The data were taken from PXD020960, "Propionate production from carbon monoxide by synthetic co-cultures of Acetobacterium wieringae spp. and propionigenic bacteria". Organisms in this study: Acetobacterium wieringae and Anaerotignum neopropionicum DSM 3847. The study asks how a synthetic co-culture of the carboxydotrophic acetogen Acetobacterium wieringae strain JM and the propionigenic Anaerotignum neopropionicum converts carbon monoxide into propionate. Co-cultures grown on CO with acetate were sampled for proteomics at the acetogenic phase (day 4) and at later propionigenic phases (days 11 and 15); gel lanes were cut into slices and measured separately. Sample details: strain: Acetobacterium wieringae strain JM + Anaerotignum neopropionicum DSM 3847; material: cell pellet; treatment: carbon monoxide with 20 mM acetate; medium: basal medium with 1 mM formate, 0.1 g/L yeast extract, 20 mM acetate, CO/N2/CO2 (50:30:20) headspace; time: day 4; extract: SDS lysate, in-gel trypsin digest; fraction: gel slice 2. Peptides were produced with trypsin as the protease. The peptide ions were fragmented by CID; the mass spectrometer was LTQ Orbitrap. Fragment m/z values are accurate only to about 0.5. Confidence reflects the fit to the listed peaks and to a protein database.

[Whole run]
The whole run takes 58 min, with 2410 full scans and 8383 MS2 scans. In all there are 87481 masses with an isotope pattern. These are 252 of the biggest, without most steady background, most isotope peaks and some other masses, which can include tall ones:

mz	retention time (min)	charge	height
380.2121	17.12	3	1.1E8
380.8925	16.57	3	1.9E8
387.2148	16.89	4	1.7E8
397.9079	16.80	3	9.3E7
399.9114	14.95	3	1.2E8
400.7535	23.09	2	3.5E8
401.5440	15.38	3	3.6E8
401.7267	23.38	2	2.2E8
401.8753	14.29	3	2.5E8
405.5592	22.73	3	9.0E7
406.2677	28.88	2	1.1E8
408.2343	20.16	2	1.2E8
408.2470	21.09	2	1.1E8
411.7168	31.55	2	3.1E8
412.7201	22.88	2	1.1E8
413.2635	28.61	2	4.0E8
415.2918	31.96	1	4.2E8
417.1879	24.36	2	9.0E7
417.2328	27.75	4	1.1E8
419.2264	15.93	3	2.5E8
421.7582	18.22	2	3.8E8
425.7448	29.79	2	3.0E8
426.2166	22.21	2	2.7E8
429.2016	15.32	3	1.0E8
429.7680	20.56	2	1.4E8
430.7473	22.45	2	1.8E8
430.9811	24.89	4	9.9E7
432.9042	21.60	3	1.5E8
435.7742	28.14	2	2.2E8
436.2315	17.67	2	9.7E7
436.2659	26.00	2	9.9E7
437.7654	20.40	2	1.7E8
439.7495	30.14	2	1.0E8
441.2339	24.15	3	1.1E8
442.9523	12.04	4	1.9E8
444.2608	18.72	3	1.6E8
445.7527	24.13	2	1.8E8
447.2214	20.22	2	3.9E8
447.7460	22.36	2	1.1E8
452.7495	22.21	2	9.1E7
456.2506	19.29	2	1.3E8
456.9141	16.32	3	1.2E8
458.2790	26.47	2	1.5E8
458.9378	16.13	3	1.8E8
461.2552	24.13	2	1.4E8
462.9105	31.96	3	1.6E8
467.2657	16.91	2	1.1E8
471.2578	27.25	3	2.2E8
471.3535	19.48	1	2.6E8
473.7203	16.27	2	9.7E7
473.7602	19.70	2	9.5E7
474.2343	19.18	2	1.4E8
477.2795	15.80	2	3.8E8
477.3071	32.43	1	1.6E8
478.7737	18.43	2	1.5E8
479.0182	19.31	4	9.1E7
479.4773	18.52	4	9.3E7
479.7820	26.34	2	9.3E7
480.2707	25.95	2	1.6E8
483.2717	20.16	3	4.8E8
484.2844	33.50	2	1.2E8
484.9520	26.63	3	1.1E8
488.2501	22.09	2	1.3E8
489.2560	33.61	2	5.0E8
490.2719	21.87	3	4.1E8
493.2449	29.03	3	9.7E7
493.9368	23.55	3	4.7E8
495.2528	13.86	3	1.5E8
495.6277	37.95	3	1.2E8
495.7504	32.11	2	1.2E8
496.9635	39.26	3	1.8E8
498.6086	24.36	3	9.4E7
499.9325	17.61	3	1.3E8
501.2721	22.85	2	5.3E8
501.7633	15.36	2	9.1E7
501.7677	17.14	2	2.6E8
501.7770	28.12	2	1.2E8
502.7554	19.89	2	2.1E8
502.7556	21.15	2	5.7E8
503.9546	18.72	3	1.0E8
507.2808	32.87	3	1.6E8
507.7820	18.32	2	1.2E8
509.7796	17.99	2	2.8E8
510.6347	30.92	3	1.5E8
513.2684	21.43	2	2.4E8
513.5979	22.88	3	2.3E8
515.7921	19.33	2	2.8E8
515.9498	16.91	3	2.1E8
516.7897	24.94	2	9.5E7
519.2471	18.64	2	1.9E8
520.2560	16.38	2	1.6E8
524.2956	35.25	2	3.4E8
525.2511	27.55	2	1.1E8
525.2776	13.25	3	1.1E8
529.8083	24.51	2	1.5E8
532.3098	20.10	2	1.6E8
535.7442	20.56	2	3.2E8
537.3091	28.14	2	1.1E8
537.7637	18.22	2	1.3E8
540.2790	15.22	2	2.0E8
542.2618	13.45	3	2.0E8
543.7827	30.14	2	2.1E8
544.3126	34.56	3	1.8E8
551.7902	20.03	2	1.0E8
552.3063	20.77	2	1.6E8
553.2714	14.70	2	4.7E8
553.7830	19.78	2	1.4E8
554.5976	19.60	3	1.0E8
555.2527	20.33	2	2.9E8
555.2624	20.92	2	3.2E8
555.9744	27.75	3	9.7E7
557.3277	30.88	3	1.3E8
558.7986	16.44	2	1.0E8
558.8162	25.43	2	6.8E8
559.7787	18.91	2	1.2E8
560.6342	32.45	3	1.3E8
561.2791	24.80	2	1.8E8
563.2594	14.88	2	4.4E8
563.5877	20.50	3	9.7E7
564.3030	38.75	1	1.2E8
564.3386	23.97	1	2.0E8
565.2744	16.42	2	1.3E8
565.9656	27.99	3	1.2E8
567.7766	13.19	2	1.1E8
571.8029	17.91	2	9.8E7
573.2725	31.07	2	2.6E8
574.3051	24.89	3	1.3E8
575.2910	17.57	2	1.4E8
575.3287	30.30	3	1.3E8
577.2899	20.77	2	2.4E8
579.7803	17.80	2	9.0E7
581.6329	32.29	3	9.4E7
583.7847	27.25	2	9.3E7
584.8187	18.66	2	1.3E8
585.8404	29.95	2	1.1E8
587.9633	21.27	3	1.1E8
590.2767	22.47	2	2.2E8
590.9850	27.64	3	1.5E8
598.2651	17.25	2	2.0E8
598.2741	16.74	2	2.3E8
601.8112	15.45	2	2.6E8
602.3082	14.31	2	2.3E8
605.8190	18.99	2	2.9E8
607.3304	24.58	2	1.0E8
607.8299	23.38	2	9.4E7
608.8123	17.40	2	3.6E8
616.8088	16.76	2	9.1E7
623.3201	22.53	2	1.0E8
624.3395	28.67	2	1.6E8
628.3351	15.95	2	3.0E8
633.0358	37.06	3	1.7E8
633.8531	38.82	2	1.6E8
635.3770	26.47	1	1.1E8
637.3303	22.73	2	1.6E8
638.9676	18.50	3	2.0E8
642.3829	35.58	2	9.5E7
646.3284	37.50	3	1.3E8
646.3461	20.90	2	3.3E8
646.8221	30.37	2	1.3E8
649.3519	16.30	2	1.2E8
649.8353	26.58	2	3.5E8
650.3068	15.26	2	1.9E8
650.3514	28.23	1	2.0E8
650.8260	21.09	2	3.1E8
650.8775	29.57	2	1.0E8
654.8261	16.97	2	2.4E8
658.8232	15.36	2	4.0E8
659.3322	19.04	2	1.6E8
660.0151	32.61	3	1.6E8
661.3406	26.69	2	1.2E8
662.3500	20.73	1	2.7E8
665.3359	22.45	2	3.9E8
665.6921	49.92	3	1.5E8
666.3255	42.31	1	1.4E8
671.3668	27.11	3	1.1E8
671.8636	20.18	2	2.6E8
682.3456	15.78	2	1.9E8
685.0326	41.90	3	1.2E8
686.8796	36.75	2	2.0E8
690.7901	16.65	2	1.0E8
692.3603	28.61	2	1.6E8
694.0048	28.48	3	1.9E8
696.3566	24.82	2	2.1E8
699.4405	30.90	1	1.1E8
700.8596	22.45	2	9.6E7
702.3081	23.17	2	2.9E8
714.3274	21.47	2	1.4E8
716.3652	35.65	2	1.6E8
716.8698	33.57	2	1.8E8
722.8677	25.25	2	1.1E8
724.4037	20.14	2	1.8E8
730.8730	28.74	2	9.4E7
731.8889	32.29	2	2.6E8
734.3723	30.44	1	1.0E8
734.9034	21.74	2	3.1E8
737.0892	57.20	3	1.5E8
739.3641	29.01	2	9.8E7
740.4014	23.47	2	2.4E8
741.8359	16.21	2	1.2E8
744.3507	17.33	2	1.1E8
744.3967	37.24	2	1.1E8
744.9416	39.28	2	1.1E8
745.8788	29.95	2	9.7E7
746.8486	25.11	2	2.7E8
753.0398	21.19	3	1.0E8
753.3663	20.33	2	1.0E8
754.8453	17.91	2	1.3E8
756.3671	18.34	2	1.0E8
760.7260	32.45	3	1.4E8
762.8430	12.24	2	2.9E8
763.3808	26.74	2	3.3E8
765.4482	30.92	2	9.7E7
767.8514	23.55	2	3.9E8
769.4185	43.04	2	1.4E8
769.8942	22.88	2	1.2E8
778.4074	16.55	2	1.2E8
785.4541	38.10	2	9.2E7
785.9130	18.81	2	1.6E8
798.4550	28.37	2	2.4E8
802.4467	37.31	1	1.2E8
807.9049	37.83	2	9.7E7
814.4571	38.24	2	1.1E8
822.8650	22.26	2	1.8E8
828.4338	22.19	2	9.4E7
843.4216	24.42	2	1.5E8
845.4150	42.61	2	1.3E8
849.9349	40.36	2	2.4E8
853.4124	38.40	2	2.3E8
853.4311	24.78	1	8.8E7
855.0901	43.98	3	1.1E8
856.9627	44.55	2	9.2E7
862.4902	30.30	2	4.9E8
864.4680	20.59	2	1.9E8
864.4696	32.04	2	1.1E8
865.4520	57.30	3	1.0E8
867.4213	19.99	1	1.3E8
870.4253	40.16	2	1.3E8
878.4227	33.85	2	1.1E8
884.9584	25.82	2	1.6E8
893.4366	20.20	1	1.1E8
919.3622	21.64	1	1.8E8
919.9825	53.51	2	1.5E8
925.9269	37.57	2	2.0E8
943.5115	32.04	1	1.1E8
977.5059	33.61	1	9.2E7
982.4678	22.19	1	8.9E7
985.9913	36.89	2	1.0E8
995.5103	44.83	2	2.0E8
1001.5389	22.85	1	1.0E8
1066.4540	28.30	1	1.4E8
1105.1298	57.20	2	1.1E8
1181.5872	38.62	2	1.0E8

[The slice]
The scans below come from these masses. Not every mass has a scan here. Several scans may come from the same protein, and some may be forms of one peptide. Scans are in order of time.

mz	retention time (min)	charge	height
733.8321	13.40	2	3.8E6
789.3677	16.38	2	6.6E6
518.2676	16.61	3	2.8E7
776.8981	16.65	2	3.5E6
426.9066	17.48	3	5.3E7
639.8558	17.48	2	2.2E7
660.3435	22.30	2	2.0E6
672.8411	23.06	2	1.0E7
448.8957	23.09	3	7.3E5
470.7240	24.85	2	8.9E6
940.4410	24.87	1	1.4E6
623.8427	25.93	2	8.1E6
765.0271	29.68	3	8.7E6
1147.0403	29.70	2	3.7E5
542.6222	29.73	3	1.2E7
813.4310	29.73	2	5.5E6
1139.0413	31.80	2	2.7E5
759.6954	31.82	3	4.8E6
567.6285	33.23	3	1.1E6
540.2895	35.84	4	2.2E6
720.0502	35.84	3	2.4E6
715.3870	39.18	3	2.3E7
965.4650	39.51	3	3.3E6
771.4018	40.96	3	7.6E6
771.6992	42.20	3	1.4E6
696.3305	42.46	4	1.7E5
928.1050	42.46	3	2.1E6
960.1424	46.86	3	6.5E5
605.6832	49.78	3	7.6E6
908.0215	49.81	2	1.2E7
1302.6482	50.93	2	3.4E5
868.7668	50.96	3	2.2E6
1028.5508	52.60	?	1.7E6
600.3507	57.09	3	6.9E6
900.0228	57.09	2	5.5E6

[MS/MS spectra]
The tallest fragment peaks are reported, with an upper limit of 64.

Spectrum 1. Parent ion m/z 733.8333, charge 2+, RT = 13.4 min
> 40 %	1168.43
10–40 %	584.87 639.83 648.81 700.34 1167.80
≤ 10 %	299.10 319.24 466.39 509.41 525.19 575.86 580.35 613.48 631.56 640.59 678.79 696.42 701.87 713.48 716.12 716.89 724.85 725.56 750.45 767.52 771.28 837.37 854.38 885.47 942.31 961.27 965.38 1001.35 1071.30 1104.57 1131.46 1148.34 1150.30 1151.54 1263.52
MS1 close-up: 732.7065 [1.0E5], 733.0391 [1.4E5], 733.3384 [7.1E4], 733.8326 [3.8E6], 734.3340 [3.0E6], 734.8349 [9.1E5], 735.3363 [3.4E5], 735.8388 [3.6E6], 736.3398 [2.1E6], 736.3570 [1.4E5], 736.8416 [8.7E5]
Suggested sequence: VAQPEGNASFM(ox)N(deam)GK (0.98)
From: DUF362 domain-containing protein (LNN31_12040, A0ABY6HD70)
Interpreted peaks:
b3	299.10
y3	319.24
y4	466.39
y11(2+)	584.87
y5	613.48
y12-H2O(2+)	639.83
y12(2+)	648.81
b7	696.42
y6	700.34
prec-H2O(2+)	724.85
b8-NH3	750.45
b8	767.52
y7	771.28
b9	854.38
y8	885.47
y9	942.31
b11	1148.34
y11	1168.43
b12	1263.52

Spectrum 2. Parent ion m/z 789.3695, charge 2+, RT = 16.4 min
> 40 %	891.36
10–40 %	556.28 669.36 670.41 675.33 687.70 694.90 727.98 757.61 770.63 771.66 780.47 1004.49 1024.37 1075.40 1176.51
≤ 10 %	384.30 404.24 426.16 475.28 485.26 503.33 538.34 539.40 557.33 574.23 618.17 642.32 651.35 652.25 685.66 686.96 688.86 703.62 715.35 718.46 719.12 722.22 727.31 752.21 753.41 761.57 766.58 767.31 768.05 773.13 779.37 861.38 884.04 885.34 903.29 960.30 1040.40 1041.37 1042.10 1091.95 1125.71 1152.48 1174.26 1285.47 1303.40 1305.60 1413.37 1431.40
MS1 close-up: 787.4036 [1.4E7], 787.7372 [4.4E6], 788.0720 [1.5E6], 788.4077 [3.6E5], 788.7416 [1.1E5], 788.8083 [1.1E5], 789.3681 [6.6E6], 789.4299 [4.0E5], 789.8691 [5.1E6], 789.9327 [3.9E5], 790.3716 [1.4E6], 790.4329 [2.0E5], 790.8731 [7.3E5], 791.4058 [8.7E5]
Suggested sequence: GNTETAITDGDVEGAK (0.99)
From: ABC transporter substrate-binding protein (FXB42_09930, A0A5D0WKR7)
Interpreted peaks:
y4	404.24
a5	475.28
b6-H2O	556.28
b6	574.23
y6	618.17
b7-H2O	669.36
b7-NH3	670.41
y7	675.33
y14-H2O(2+)	694.90
prec-H2O(2+)	780.47
b9-H2O	885.34
y9	891.36
b9	903.29
b10	960.30
y10	1004.49
y11 or b11	1075.40
b12	1174.26
y12	1176.51
b13-H2O	1285.47
b13	1303.40
y13	1305.60
b15	1431.40

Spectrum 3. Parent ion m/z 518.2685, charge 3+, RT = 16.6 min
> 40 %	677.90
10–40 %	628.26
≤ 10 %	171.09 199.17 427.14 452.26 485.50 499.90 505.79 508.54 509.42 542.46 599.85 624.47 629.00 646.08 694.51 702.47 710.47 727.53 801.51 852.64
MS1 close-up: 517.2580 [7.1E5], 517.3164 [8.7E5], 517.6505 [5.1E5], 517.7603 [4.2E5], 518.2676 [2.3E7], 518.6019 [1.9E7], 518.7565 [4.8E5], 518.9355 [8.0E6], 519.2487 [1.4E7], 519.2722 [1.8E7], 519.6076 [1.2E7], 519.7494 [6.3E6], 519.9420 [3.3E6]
Suggested sequence: VVVGDNPSLGM(ox)HVGR (0.90)
From: DUF362 domain-containing protein (LNN31_12040, A0ABY6HD70)
Interpreted peaks:
b2	199.17
y10(2+)	542.46
y12(2+)	628.26
y13(2+)	677.90

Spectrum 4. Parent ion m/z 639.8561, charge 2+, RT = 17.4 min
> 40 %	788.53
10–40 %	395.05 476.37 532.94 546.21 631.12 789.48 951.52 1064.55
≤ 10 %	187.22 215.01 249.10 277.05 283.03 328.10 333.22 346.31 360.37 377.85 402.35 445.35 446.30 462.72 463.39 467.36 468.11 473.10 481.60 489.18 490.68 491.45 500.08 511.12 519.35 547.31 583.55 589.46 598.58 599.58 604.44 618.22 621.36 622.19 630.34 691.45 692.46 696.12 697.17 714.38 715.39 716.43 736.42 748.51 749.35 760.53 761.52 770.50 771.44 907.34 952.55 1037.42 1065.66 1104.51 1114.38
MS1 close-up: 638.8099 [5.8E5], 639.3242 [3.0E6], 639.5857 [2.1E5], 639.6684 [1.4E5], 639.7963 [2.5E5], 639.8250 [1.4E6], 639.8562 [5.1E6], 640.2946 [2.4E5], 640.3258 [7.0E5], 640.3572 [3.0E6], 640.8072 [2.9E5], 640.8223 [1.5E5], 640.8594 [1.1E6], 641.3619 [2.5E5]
Suggested sequence: TLIYPSSDKVR (0.99)
From: ABC transporter substrate-binding protein (FXB42_09930, A0A5D0WKR7)
Interpreted peaks:
a2	187.22
b2	215.01
b3	328.10
y6(2+)	346.31
y7(2+)	395.05
y3	402.35
a4	463.39
y8(2+)	476.37
b4	491.45
y9(2+)	532.94
y10(2+)	589.46
prec-H2O(2+)	631.12
y6	691.45
y6 iso1	692.46
y7-NH3	771.44
y7	788.53
y7 iso1	789.48
y8	951.52
y8 iso1	952.55
y9	1064.55
y9 iso1	1065.66
b10	1104.51

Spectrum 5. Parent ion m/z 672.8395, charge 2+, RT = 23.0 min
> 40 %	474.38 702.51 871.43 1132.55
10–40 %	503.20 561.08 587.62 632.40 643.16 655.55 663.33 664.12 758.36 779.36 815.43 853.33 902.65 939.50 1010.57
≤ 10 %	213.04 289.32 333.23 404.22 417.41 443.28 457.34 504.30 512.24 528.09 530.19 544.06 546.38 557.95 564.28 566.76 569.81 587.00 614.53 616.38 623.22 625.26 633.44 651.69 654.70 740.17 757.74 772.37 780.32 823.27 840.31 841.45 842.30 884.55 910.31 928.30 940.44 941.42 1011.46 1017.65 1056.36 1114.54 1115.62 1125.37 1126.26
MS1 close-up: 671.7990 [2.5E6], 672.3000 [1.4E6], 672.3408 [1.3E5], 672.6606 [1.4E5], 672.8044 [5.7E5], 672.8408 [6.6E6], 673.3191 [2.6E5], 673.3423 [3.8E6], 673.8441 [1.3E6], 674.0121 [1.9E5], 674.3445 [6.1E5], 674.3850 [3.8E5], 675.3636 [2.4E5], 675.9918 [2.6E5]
Suggested sequence: LVDDSLDIGQNR (0.99)
From: ABC transporter substrate-binding protein (FXB42_09930, A0A5D0WKR7)
Interpreted peaks:
b2	213.04
y2	289.32
y3	417.41
b4	443.28
y4-NH3	457.34
y4	474.38
b5-H2O	512.24
b5	530.19
y10(2+)	566.76
y5	587.62
y11(2+)	616.38
b6-H2O	625.26
b6	643.16
prec-H2O(2+)	664.12
y6	702.51
b7	758.36
y7	815.43
b8-H2O	853.33
b8	871.43
y8-H2O	884.55
y8	902.65
y9	1017.65
b10	1056.36
y10-H2O	1114.54
y10	1132.55

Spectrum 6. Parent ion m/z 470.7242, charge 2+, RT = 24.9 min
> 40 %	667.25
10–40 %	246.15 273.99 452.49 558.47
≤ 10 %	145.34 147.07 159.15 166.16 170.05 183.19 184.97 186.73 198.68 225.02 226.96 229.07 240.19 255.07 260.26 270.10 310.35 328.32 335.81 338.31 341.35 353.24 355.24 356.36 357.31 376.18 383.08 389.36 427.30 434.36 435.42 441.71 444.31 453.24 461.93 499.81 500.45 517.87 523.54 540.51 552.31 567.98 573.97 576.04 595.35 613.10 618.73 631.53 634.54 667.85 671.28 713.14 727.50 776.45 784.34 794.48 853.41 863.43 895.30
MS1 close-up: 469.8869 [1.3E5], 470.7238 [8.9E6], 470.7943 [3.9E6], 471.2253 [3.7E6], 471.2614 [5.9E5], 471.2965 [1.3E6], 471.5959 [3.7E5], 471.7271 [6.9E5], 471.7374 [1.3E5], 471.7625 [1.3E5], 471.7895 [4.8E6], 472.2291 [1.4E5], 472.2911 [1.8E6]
Suggested sequence: SWDEIYK (0.99)
From: ABC transporter substrate-binding protein (FXB42_09930, A0A5D0WKR7)
Interpreted peaks:
y1	147.07
W immonium	159.15
a2	246.15
b2	273.99
y4	552.31
b5-H2O	613.10
y5	667.25
y6	853.41

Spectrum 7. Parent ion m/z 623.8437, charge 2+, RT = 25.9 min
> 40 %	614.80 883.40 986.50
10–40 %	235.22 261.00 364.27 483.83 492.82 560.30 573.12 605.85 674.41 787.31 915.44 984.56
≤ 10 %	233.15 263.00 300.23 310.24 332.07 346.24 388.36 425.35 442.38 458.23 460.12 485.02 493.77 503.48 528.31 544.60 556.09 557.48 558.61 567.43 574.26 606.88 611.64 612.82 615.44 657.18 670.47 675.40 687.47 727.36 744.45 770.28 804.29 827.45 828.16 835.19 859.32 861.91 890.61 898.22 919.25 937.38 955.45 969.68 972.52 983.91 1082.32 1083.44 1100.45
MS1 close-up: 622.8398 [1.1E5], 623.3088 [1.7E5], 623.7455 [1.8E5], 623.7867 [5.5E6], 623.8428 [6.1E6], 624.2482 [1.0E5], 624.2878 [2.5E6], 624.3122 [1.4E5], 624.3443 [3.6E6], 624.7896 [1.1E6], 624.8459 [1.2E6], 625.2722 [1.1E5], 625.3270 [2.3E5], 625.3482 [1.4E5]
Suggested sequence: IFAQLNGDLQK (0.99)
From: DUF362 domain-containing protein (LNN31_12040, A0ABY6HD70)
Interpreted peaks:
a2	233.15
b2	261.00
b3	332.07
b4	460.12
y5	560.30
b5	573.12
b5 iso1	574.26
prec-H2O(2+)	614.80
y6-NH3	657.18
y6	674.41
y6 iso1	675.40
b6	687.47
b7-NH3	727.36
b7	744.45
y7-NH3	770.28
y7	787.31
b8	859.32
y8	915.44
b9-NH3	955.45
b9	972.52
y9	986.50
b10-H2O	1082.32
b10	1100.45

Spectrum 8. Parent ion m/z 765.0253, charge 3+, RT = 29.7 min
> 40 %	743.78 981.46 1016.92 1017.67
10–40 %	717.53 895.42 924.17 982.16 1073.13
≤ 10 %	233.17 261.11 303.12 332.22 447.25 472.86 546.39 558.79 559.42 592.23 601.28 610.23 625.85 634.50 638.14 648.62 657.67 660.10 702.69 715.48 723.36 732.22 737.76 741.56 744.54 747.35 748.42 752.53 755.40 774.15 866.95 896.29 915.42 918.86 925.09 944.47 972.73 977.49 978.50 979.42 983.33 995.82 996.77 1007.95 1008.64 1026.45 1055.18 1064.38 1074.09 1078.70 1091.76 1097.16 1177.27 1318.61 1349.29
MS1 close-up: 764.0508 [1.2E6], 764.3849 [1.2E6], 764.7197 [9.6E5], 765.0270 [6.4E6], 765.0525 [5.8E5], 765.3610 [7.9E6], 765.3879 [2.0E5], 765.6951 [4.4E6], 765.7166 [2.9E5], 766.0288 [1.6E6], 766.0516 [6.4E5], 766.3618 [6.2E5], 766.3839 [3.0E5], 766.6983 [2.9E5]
Suggested sequence: M(ox)LADGGWIDSDGDGIVEKDGVK (0.99)
From: ABC transporter substrate-binding protein (FXB42_09930, A0A5D0WKR7)
Interpreted peaks:
a2	233.17
b2	261.11
y3	303.12
b3	332.22
b4	447.25
y5	546.39
y11(2+)	558.79
y13(2+)	660.10
y14(2+)	717.53
b7	747.35
y16(2+)	866.95
y17(2+)	895.42
y18(2+)	924.17
y9	944.47
y19(2+)	981.46
y20(2+)	1016.92
y21(2+)	1073.13
y13	1318.61

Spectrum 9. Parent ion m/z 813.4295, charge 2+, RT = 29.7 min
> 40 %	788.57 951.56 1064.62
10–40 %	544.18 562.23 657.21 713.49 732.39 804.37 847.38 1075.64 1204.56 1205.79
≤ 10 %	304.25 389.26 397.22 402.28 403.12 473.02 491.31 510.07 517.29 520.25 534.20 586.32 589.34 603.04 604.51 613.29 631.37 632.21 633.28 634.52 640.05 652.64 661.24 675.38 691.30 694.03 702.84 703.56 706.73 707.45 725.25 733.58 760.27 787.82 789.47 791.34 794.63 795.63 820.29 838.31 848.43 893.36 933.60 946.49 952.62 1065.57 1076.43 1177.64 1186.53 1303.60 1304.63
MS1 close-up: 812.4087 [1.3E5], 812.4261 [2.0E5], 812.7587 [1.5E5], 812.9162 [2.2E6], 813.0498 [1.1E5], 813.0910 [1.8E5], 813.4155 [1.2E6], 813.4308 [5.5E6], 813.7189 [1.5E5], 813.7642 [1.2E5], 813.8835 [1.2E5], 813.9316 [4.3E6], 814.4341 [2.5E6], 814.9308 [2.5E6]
Against scan 4, this peptide measures about 347.15 Da heavier. Recurring here: that scan's y3, y6, y7, y8, y9 and y10(2+). Moved by the same mass: that scan's b2 to 562.23 (b5 here), b3 to 675.38 (b6 here).
Suggested sequence: AEFTLIYPSSDKVR (0.99)
From: ABC transporter substrate-binding protein (FXB42_09930, A0A5D0WKR7)
Interpreted peaks:
y3	402.28
y4	517.29
b5-H2O	544.18
b5	562.23
y5-H2O	586.32
y10(2+)	589.34
y5	604.51
b6	675.38
y6	691.30
y12(2+)	713.49
y7	788.57
y7 iso1	789.47
prec-H2O(2+)	804.37
y8-H2O	933.60
y8	951.56
y8 iso1	952.62
y9	1064.62
y9 iso1	1065.57
y10	1177.64

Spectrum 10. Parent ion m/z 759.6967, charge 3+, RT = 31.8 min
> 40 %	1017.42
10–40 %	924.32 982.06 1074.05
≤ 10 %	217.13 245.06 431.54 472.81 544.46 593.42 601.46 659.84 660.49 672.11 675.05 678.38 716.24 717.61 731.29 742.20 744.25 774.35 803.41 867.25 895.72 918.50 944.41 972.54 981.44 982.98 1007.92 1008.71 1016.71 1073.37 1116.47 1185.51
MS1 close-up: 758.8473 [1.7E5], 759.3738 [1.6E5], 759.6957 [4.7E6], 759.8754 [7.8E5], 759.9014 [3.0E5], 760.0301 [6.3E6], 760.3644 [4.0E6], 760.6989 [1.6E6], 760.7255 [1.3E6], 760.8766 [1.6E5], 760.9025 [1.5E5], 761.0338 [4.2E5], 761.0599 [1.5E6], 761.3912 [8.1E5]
Relative to scan 8, the neutral mass is about 15.99 Da lighter. Shared peaks include scan 8's y13(2+), y14(2+), y16(2+), y17(2+), y18(2+), y19(2+), y20(2+) and y21(2+). Moved by the same mass: that scan's b2 to 245.06.
Suggested sequence: MLADGGWIDSDGDGIVEKDGVK (0.99)
From: ABC transporter substrate-binding protein (FXB42_09930, A0A5D0WKR7)
Interpreted peaks:
b2	245.06
y13(2+)	659.84
y6	675.05
y21(3+)	716.24
y14(2+)	717.61
y7	774.35
y16(2+)	867.25
y17(2+)	895.72
y18(2+)	924.32
y19(2+)	981.44
y20(2+)	1017.42
y21(2+)	1073.37

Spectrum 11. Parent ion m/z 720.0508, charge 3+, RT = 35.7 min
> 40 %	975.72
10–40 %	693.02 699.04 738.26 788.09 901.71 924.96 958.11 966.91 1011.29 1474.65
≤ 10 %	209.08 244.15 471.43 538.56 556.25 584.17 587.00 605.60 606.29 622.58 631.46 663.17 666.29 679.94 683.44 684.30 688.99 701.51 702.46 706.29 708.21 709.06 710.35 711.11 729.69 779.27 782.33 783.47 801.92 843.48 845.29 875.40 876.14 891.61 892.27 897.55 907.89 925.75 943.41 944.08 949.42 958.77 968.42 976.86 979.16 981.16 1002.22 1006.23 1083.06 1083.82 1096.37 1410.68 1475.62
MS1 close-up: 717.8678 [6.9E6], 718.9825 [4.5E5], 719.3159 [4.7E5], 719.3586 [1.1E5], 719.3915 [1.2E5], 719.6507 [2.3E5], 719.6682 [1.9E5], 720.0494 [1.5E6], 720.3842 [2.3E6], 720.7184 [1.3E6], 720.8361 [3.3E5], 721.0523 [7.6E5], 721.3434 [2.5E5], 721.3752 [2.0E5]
Suggested sequence: HATVFKPFM(ox)DADVVINLPK (0.99)
From: DUF362 domain-containing protein (LNN31_12040, A0ABY6HD70)
Interpreted peaks:
b2	209.08
y2	244.15
y4	471.43
b5	556.25
b11(2+)	631.46
y6	683.44
b12(2+)	688.99
b13(2+) or y13(2+)	738.26
y7	782.33
y7 iso1	783.47
b14(2+)	788.09
y14(2+)	801.92
y15(2+)	875.40
y8	897.55
b16(2+)	901.71
y16(2+)	924.96
b17-NH3(2+) or b17-H2O(2+)	949.42
b17(2+)	958.11
y17-NH3(2+) or y17-H2O(2+)	966.91
y9	968.42
y17(2+)	975.72
y18(2+)	1011.29
y13	1474.65

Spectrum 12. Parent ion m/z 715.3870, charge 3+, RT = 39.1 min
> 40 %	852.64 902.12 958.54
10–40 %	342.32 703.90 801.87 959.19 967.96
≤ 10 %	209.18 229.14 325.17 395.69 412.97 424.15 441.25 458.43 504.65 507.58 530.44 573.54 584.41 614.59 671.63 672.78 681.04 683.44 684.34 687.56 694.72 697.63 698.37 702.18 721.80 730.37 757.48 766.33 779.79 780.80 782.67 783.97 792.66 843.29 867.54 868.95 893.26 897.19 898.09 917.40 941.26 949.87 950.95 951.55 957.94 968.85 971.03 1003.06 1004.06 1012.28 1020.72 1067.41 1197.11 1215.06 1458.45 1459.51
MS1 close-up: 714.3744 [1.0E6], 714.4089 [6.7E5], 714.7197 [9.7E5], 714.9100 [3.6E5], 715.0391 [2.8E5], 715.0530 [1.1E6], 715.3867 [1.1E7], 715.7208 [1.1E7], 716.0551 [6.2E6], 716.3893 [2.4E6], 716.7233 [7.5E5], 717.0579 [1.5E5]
Suggested sequence: HATVFKPFMDADVVINLPK picked at isotope +2 (0.99)
From: DUF362 domain-containing protein (LNN31_12040, A0ABY6HD70)
Interpreted peaks:
b2	209.18
y6(2+)	342.32
b9(2+)	530.44
y5	584.41
b12(2+)	681.04
y6	683.44
y7	782.67
y15(2+)	867.54
y17-H2O(2+)	958.54
y17(2+)	967.96
y18(2+)	1003.06

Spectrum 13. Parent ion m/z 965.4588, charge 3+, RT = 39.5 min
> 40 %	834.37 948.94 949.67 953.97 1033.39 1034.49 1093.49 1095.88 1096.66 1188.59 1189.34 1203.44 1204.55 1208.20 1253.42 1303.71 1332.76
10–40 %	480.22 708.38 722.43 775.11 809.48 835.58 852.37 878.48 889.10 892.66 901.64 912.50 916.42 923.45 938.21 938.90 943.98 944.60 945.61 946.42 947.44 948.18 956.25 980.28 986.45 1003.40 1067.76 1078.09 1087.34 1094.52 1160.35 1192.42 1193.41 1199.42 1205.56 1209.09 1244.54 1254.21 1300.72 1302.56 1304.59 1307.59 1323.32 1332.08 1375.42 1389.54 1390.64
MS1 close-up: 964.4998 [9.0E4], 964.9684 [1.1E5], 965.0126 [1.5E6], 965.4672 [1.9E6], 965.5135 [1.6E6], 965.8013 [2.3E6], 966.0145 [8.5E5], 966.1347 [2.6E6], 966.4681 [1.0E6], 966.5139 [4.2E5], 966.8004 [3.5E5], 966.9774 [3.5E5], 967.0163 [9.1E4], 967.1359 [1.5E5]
Suggested sequence: C(cam)AGTEGQGEIDLDKIDVLGNSIESVM(ox)K (0.90)
From: DUF362 domain-containing protein (LNN31_12040, A0ABY6HD70)
Interpreted peaks:
y4	480.22
y6	722.43
y14(2+)	775.11
y7	809.48
b16(2+)	852.37
y16(2+)	889.10
b17(2+)	901.64
y8	923.45
y17(2+)	946.42
y9	980.28
b19(2+) or b10-NH3	986.45
b10 or y18(2+)	1003.40
y19(2+)	1067.76
b21-H2O(2+)	1078.09
b21(2+) or y20-H2O(2+)	1087.34
y10	1093.49
y10 iso1	1094.52
y20(2+)	1095.88
y21(2+)	1160.35
y22(2+)	1188.59
y11	1192.42
b23(2+)	1208.20
y23(2+)	1253.42
y24(2+)	1303.71
y12	1307.59
y25-H2O(2+)	1323.32
y25(2+)	1332.08

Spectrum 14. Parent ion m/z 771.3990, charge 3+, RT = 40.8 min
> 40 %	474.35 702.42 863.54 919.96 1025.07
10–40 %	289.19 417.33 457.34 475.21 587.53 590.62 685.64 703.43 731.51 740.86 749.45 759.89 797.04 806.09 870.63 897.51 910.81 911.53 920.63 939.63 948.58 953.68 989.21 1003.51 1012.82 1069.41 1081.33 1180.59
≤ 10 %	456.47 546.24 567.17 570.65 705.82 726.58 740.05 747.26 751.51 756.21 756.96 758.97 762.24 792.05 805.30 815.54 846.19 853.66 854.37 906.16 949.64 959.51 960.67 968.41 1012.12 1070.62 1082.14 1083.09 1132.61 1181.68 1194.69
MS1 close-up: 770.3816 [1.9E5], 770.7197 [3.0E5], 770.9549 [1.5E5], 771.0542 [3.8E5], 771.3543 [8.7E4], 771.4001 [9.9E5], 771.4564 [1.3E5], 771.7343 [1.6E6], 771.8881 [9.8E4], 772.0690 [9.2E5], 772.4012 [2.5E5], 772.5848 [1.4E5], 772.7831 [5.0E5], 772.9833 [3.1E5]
Against scan 5, this peptide measures about 967.51 Da heavier. The peaks in common include scan 5's y2, y3, y4, y5, y6, y7, y10 and y10(2+). Shifted by that mass: that scan's b2 to 1180.59 (b10 here).
Suggested sequence: LVNIDHLYLVDDSLDIGQNR (0.99)
From: ABC transporter substrate-binding protein (FXB42_09930, A0A5D0WKR7)
Interpreted peaks:
y2	289.19
y3	417.33
y4-NH3	457.34
y4	474.35
y4 iso1	475.21
y10(2+)	567.17
y5	587.53
y6	702.42
y6 iso1	703.43
b12(2+)	705.82
b13(2+)	749.45
b14-H2O(2+)	797.04
b14(2+)	806.09
y7	815.54
b15(2+)	863.54
y15-H2O(2+)	870.63
b16(2+)	919.96
b17-H2O(2+)	939.63
b17(2+)	948.58
b8	968.41
b18(2+)	1012.82
y10	1132.61
b10	1180.59
b10 iso1	1181.68

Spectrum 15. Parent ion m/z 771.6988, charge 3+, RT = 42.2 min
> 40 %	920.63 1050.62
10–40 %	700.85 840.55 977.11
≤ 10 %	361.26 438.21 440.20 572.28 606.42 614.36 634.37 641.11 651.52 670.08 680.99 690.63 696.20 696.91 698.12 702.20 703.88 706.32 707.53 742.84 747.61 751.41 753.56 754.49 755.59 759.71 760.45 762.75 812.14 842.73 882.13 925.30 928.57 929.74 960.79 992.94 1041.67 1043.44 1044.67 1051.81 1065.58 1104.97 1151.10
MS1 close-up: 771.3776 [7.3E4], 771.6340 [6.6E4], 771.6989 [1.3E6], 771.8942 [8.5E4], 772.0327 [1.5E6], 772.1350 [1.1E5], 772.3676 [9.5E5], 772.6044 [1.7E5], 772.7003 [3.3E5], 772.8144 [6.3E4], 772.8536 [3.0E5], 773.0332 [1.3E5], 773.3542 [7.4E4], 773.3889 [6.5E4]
Suggested sequence: NVFIC(cam)GDC(cam)WELFPSADKVR (0.90)
From: DUF362 domain-containing protein (LNN31_12040, A0ABY6HD70)
Interpreted peaks:
b3	361.26
y17(3+)	700.85
y7-NH3	755.59
y14(2+)	840.55
y15(2+)	920.63
y16(2+)	977.11
y17(2+)	1050.62

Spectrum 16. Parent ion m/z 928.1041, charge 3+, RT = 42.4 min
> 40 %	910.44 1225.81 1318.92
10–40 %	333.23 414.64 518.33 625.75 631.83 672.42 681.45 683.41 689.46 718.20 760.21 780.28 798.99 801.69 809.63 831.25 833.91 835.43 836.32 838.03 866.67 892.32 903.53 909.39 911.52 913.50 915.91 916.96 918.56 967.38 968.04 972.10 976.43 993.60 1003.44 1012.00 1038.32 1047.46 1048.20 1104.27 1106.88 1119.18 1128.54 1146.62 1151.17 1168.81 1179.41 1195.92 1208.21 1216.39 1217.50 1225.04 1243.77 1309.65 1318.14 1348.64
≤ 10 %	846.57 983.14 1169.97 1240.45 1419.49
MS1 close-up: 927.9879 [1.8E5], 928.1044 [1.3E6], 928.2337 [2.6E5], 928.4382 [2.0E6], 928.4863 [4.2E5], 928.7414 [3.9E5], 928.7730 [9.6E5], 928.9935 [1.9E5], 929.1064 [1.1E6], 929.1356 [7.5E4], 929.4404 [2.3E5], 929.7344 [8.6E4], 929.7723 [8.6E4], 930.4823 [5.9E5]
Suggested sequence: NDKVDAYMNQALATTDEAAANELWK (0.99)
From: ABC transporter substrate-binding protein (FXB42_09930, A0A5D0WKR7)
Interpreted peaks:
y2	333.23
b11(2+)	625.75
y5	689.46
b13(2+)	718.20
y6	760.21
y7	831.25
y16(2+)	866.67
b18-H2O(2+)	967.38
b18(2+)	976.43
b19(2+)	1012.00
b20(2+)	1047.46
b21(2+)	1104.27
y10-H2O	1128.54
y10	1146.62
b22(2+)	1168.81
b10	1179.41
b23-H2O(2+)	1216.39
b23(2+)	1225.81
b24-H2O(2+)	1309.65
b24(2+)	1318.92
y12	1348.64
y13	1419.49

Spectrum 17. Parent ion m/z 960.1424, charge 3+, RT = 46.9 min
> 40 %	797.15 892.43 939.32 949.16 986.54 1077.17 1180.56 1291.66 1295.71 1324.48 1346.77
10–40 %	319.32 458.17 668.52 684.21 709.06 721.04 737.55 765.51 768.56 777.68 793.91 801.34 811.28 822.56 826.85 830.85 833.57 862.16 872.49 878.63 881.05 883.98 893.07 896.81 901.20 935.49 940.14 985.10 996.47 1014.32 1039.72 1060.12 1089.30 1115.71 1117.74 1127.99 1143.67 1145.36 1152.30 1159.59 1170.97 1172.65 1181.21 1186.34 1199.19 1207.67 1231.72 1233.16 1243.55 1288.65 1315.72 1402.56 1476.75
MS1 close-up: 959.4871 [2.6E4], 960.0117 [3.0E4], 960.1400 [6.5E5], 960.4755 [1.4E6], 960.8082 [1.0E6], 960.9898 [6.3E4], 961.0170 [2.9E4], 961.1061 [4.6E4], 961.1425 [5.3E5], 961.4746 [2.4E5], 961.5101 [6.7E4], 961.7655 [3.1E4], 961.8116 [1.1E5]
Relative to scan 13, this peptide measures about 15.95 Da lighter. Shifted by that mass, divided by the ion's charge: that scan's y12 to 1291.66, y16(2+) to 881.05, y21(2+) to 1152.30, y22(2+) to 1180.56, y24(2+) to 1295.71.
Suggested sequence: C(cam)AGTEGQGEIDLDKIDVLGNSIESVMK (0.90)
From: DUF362 domain-containing protein (LNN31_12040, A0ABY6HD70)
Interpreted peaks:
y21(3+)	768.56
y23(3+)	830.85
y16(2+)	881.05
b18-H2O(2+)	949.16
b19(2+)	986.54
b22(2+)	1143.67
y21(2+)	1152.30
y11-NH3	1159.59
y22(2+)	1180.56
b23-H2O(2+)	1199.19
b12	1231.72
y12	1291.66
y24(2+)	1295.71
y25(2+)	1324.48
b13	1346.77

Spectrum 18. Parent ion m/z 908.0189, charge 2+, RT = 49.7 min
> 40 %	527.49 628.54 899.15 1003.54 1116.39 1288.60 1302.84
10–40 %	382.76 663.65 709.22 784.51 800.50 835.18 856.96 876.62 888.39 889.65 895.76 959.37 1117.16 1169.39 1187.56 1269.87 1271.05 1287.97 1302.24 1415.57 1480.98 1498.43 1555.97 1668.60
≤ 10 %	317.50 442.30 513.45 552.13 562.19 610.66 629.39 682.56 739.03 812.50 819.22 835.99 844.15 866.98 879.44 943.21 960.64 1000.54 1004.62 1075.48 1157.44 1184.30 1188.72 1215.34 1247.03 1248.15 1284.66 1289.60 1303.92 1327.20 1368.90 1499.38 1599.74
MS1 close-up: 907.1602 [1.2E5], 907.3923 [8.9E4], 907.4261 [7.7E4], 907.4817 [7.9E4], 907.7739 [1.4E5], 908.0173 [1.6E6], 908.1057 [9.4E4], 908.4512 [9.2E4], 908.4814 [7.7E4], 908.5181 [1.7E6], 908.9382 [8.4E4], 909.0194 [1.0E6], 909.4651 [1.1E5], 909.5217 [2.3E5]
Suggested sequence: QSLAISVIDM(ox)ITPIGIK (0.99)
From: ABC transporter substrate-binding protein (FXB42_09930, A0A5D0WKR7)
Interpreted peaks:
b5	513.45
y5	527.49
y6	628.54
y6 iso1	629.39
y15(2+)	800.50
b8	812.50
y16(2+)	844.15
y8	888.39
prec-H2O(2+)	899.15
y9	1003.54
y9 iso1	1004.62
y10	1116.39
b11-H2O	1169.39
b11	1187.56
b11 iso1	1188.72
y12-H2O	1284.66
b12	1288.60
b12 iso1	1289.60
y12	1302.84
y12 iso1	1303.92
y13	1415.57
b14	1498.43
b14 iso1	1499.38
b15	1555.97
y15	1599.74

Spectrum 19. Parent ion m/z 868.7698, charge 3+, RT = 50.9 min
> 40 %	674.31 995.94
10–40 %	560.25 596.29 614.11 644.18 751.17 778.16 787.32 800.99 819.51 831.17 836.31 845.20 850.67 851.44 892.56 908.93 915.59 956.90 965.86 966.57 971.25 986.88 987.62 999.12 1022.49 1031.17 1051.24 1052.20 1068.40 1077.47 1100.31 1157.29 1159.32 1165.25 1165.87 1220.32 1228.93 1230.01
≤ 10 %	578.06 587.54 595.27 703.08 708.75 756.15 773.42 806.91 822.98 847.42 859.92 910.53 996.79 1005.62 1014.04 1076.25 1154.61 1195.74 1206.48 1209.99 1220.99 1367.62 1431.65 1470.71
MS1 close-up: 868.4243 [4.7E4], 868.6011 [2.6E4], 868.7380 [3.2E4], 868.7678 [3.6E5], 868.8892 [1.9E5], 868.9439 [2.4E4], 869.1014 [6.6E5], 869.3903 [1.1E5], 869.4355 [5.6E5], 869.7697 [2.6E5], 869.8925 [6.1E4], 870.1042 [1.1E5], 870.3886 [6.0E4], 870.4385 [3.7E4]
Relative to scan 7, the neutral mass is about 1357.61 Da heavier. Recurring here: that scan's y5, y6, y7 and y8.
Suggested sequence: SVTYYPGC(cam)APVYIFAQLNGDLQK (0.99)
From: DUF362 domain-containing protein (LNN31_12040, A0ABY6HD70)
Interpreted peaks:
y5	560.25
b5-H2O	596.29
b5	614.11
y6	674.31
y7	787.32
b14-H2O(2+)	800.99
y8	915.59
b17(2+)	965.86
y18-H2O(2+) or y9	986.88
y18(2+)	995.94
b18-H2O(2+)	1014.04
y19(2+)	1077.47
y20(2+)	1159.32

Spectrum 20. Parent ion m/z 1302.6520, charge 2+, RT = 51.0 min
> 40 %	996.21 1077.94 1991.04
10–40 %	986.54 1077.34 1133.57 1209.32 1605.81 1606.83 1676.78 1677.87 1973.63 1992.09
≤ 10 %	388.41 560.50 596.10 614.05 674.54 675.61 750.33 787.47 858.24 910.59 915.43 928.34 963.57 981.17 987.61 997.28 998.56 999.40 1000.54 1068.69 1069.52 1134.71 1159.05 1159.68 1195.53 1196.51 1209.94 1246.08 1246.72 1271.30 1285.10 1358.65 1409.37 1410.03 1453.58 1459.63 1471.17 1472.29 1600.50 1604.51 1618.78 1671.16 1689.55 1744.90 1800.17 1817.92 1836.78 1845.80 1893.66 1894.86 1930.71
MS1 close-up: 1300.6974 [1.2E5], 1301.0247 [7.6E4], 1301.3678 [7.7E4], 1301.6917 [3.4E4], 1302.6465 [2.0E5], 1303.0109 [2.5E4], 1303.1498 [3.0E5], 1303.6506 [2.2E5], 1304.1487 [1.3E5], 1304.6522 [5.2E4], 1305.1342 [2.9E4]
Same neutral mass as scan 19, at another charge and at about the same time. Shared peaks include that scan's y5, y6, y7, y8, y18(2+), y19(2+) and y20(2+).
Suggested sequence: SVTYYPGC(cam)APVYIFAQLNGDLQK (0.99)
From: DUF362 domain-containing protein (LNN31_12040, A0ABY6HD70)
Interpreted peaks:
y3	388.41
y5	560.50
b5-H2O	596.10
y6	674.54
y6 iso1	675.61
b7-H2O	750.33
y7	787.47
y8	915.43
b8	928.34
y9	986.54
y9 iso1	987.61
y18(2+)	996.21
b9	999.40
b9 iso1	1000.54
y19(2+)	1077.94
y10	1133.57
y10 iso1	1134.71
y20(2+)	1159.05
b11	1195.53
b11 iso1	1196.51
y21(2+)	1209.32
y11	1246.72
b12	1358.65
b13-H2O	1453.58
y14	1605.81
y14 iso1	1606.83
b14	1618.78
y15	1676.78
y15 iso1	1677.87
b16	1817.92
y16	1836.78
y18	1991.04
y18 iso1	1992.09

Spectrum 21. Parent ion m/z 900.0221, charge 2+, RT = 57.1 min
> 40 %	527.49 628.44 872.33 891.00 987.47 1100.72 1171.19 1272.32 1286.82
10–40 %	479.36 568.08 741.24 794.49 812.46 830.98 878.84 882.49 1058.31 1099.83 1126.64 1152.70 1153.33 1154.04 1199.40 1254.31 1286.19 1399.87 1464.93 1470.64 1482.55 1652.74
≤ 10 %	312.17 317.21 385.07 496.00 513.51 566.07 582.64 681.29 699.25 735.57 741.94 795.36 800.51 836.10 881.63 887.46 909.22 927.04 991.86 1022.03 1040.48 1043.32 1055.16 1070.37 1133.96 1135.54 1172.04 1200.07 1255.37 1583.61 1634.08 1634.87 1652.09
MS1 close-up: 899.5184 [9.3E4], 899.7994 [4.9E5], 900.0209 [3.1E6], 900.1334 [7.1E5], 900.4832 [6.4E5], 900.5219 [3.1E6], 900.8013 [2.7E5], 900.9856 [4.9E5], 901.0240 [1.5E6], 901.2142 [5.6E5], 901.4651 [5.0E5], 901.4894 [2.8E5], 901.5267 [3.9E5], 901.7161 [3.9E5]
Relative to scan 18, the neutral mass is about 15.99 Da lighter. Recurring here: scan 18's b8, y5 and y6. Shifted by that mass: scan 18's b11 to 1171.19, b12 to 1272.32, b14 to 1482.55, y8 to 872.33, y9 to 987.47.
Suggested sequence: QSLAISVIDMITPIGIK (0.99)
From: ABC transporter substrate-binding protein (FXB42_09930, A0A5D0WKR7)
Interpreted peaks:
b3-NH3	312.17
y3	317.21
b5-NH3	496.00
y5	527.49
y6	628.44
b7-H2O	681.29
b7	699.25
y7	741.24
b8-H2O	794.49
b8	812.46
y16(2+)	836.10
y8	872.33
prec-H2O(2+)	891.00
b9-H2O	909.22
y9	987.47
b10-H2O	1040.48
b10	1058.31
y10	1100.72
b11-H2O	1153.33
b11	1171.19
b11 iso1	1172.04
y11	1199.40
b12	1272.32
y12	1286.82
y13	1399.87
y14	1470.64
b14	1482.55
y15	1583.61
b16-H2O	1634.87
b16	1652.74

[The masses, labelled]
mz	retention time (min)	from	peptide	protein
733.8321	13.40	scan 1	VAQPEGNASFM(ox)N(deam)GK	DUF362 domain-containing protein (A0ABY6HD70)
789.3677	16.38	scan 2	GNTETAITDGDVEGAK	ABC transporter substrate-binding protein (A0A5D0WKR7)
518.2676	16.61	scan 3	VVVGDNPSLGM(ox)HVGR	DUF362 domain-containing protein (A0ABY6HD70)
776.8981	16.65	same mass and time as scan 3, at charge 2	VVVGDNPSLGM(ox)HVGR	DUF362 domain-containing protein (A0ABY6HD70)
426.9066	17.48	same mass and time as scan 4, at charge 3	TLIYPSSDKVR	ABC transporter substrate-binding protein (A0A5D0WKR7)
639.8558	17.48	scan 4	TLIYPSSDKVR	ABC transporter substrate-binding protein (A0A5D0WKR7)
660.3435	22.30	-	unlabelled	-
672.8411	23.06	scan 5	LVDDSLDIGQNR	ABC transporter substrate-binding protein (A0A5D0WKR7)
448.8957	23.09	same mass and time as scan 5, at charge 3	LVDDSLDIGQNR	ABC transporter substrate-binding protein (A0A5D0WKR7)
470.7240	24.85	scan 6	SWDEIYK	ABC transporter substrate-binding protein (A0A5D0WKR7)
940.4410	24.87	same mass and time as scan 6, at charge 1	SWDEIYK	ABC transporter substrate-binding protein (A0A5D0WKR7)
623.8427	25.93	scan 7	IFAQLNGDLQK	DUF362 domain-containing protein (A0ABY6HD70)
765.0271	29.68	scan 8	M(ox)LADGGWIDSDGDGIVEKDGVK	ABC transporter substrate-binding protein (A0A5D0WKR7)
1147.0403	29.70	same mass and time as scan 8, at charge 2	M(ox)LADGGWIDSDGDGIVEKDGVK	ABC transporter substrate-binding protein (A0A5D0WKR7)
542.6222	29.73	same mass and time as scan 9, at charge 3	AEFTLIYPSSDKVR	ABC transporter substrate-binding protein (A0A5D0WKR7)
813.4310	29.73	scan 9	AEFTLIYPSSDKVR	ABC transporter substrate-binding protein (A0A5D0WKR7)
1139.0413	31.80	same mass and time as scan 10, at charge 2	MLADGGWIDSDGDGIVEKDGVK	ABC transporter substrate-binding protein (A0A5D0WKR7)
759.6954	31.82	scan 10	MLADGGWIDSDGDGIVEKDGVK	ABC transporter substrate-binding protein (A0A5D0WKR7)
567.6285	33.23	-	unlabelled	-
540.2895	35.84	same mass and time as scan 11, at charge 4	HATVFKPFM(ox)DADVVINLPK	DUF362 domain-containing protein (A0ABY6HD70)
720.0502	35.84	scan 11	HATVFKPFM(ox)DADVVINLPK	DUF362 domain-containing protein (A0ABY6HD70)
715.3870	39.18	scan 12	HATVFKPFMDADVVINLPK picked at isotope +2	DUF362 domain-containing protein (A0ABY6HD70)
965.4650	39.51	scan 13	C(cam)AGTEGQGEIDLDKIDVLGNSIESVM(ox)K	DUF362 domain-containing protein (A0ABY6HD70)
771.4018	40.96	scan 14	LVNIDHLYLVDDSLDIGQNR	ABC transporter substrate-binding protein (A0A5D0WKR7)
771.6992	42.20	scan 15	NVFIC(cam)GDC(cam)WELFPSADKVR	DUF362 domain-containing protein (A0ABY6HD70)
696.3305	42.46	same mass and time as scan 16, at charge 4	NDKVDAYMNQALATTDEAAANELWK	ABC transporter substrate-binding protein (A0A5D0WKR7)
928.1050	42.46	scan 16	NDKVDAYMNQALATTDEAAANELWK	ABC transporter substrate-binding protein (A0A5D0WKR7)
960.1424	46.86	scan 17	C(cam)AGTEGQGEIDLDKIDVLGNSIESVMK	DUF362 domain-containing protein (A0ABY6HD70)
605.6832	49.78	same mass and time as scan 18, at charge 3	QSLAISVIDM(ox)ITPIGIK	ABC transporter substrate-binding protein (A0A5D0WKR7)
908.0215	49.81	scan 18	QSLAISVIDM(ox)ITPIGIK	ABC transporter substrate-binding protein (A0A5D0WKR7)
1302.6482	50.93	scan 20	SVTYYPGC(cam)APVYIFAQLNGDLQK	DUF362 domain-containing protein (A0ABY6HD70)
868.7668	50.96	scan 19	SVTYYPGC(cam)APVYIFAQLNGDLQK	DUF362 domain-containing protein (A0ABY6HD70)
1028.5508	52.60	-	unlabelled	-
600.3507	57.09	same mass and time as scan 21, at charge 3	QSLAISVIDMITPIGIK	ABC transporter substrate-binding protein (A0A5D0WKR7)
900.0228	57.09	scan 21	QSLAISVIDMITPIGIK	ABC transporter substrate-binding protein (A0A5D0WKR7)

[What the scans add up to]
- Scans 1, 3, 7, 11, 12, 13, 15, 17, 19 and 20: 7 peptides of DUF362 domain-containing protein (LNN31_12040, A0ABY6HD70). These scans cover residues 11-24, 99-113, 156-174, 280-306, 380-398 and 406-428 of its 433 residues.
- Scans 2, 4, 5, 6, 8, 9, 10, 14, 16, 18 and 21: 9 peptides of ABC transporter substrate-binding protein (FXB42_09930, A0A5D0WKR7). These scans cover residues 326-341, 343-395, 402-408, 448-472 and 493-512 of its 532 residues.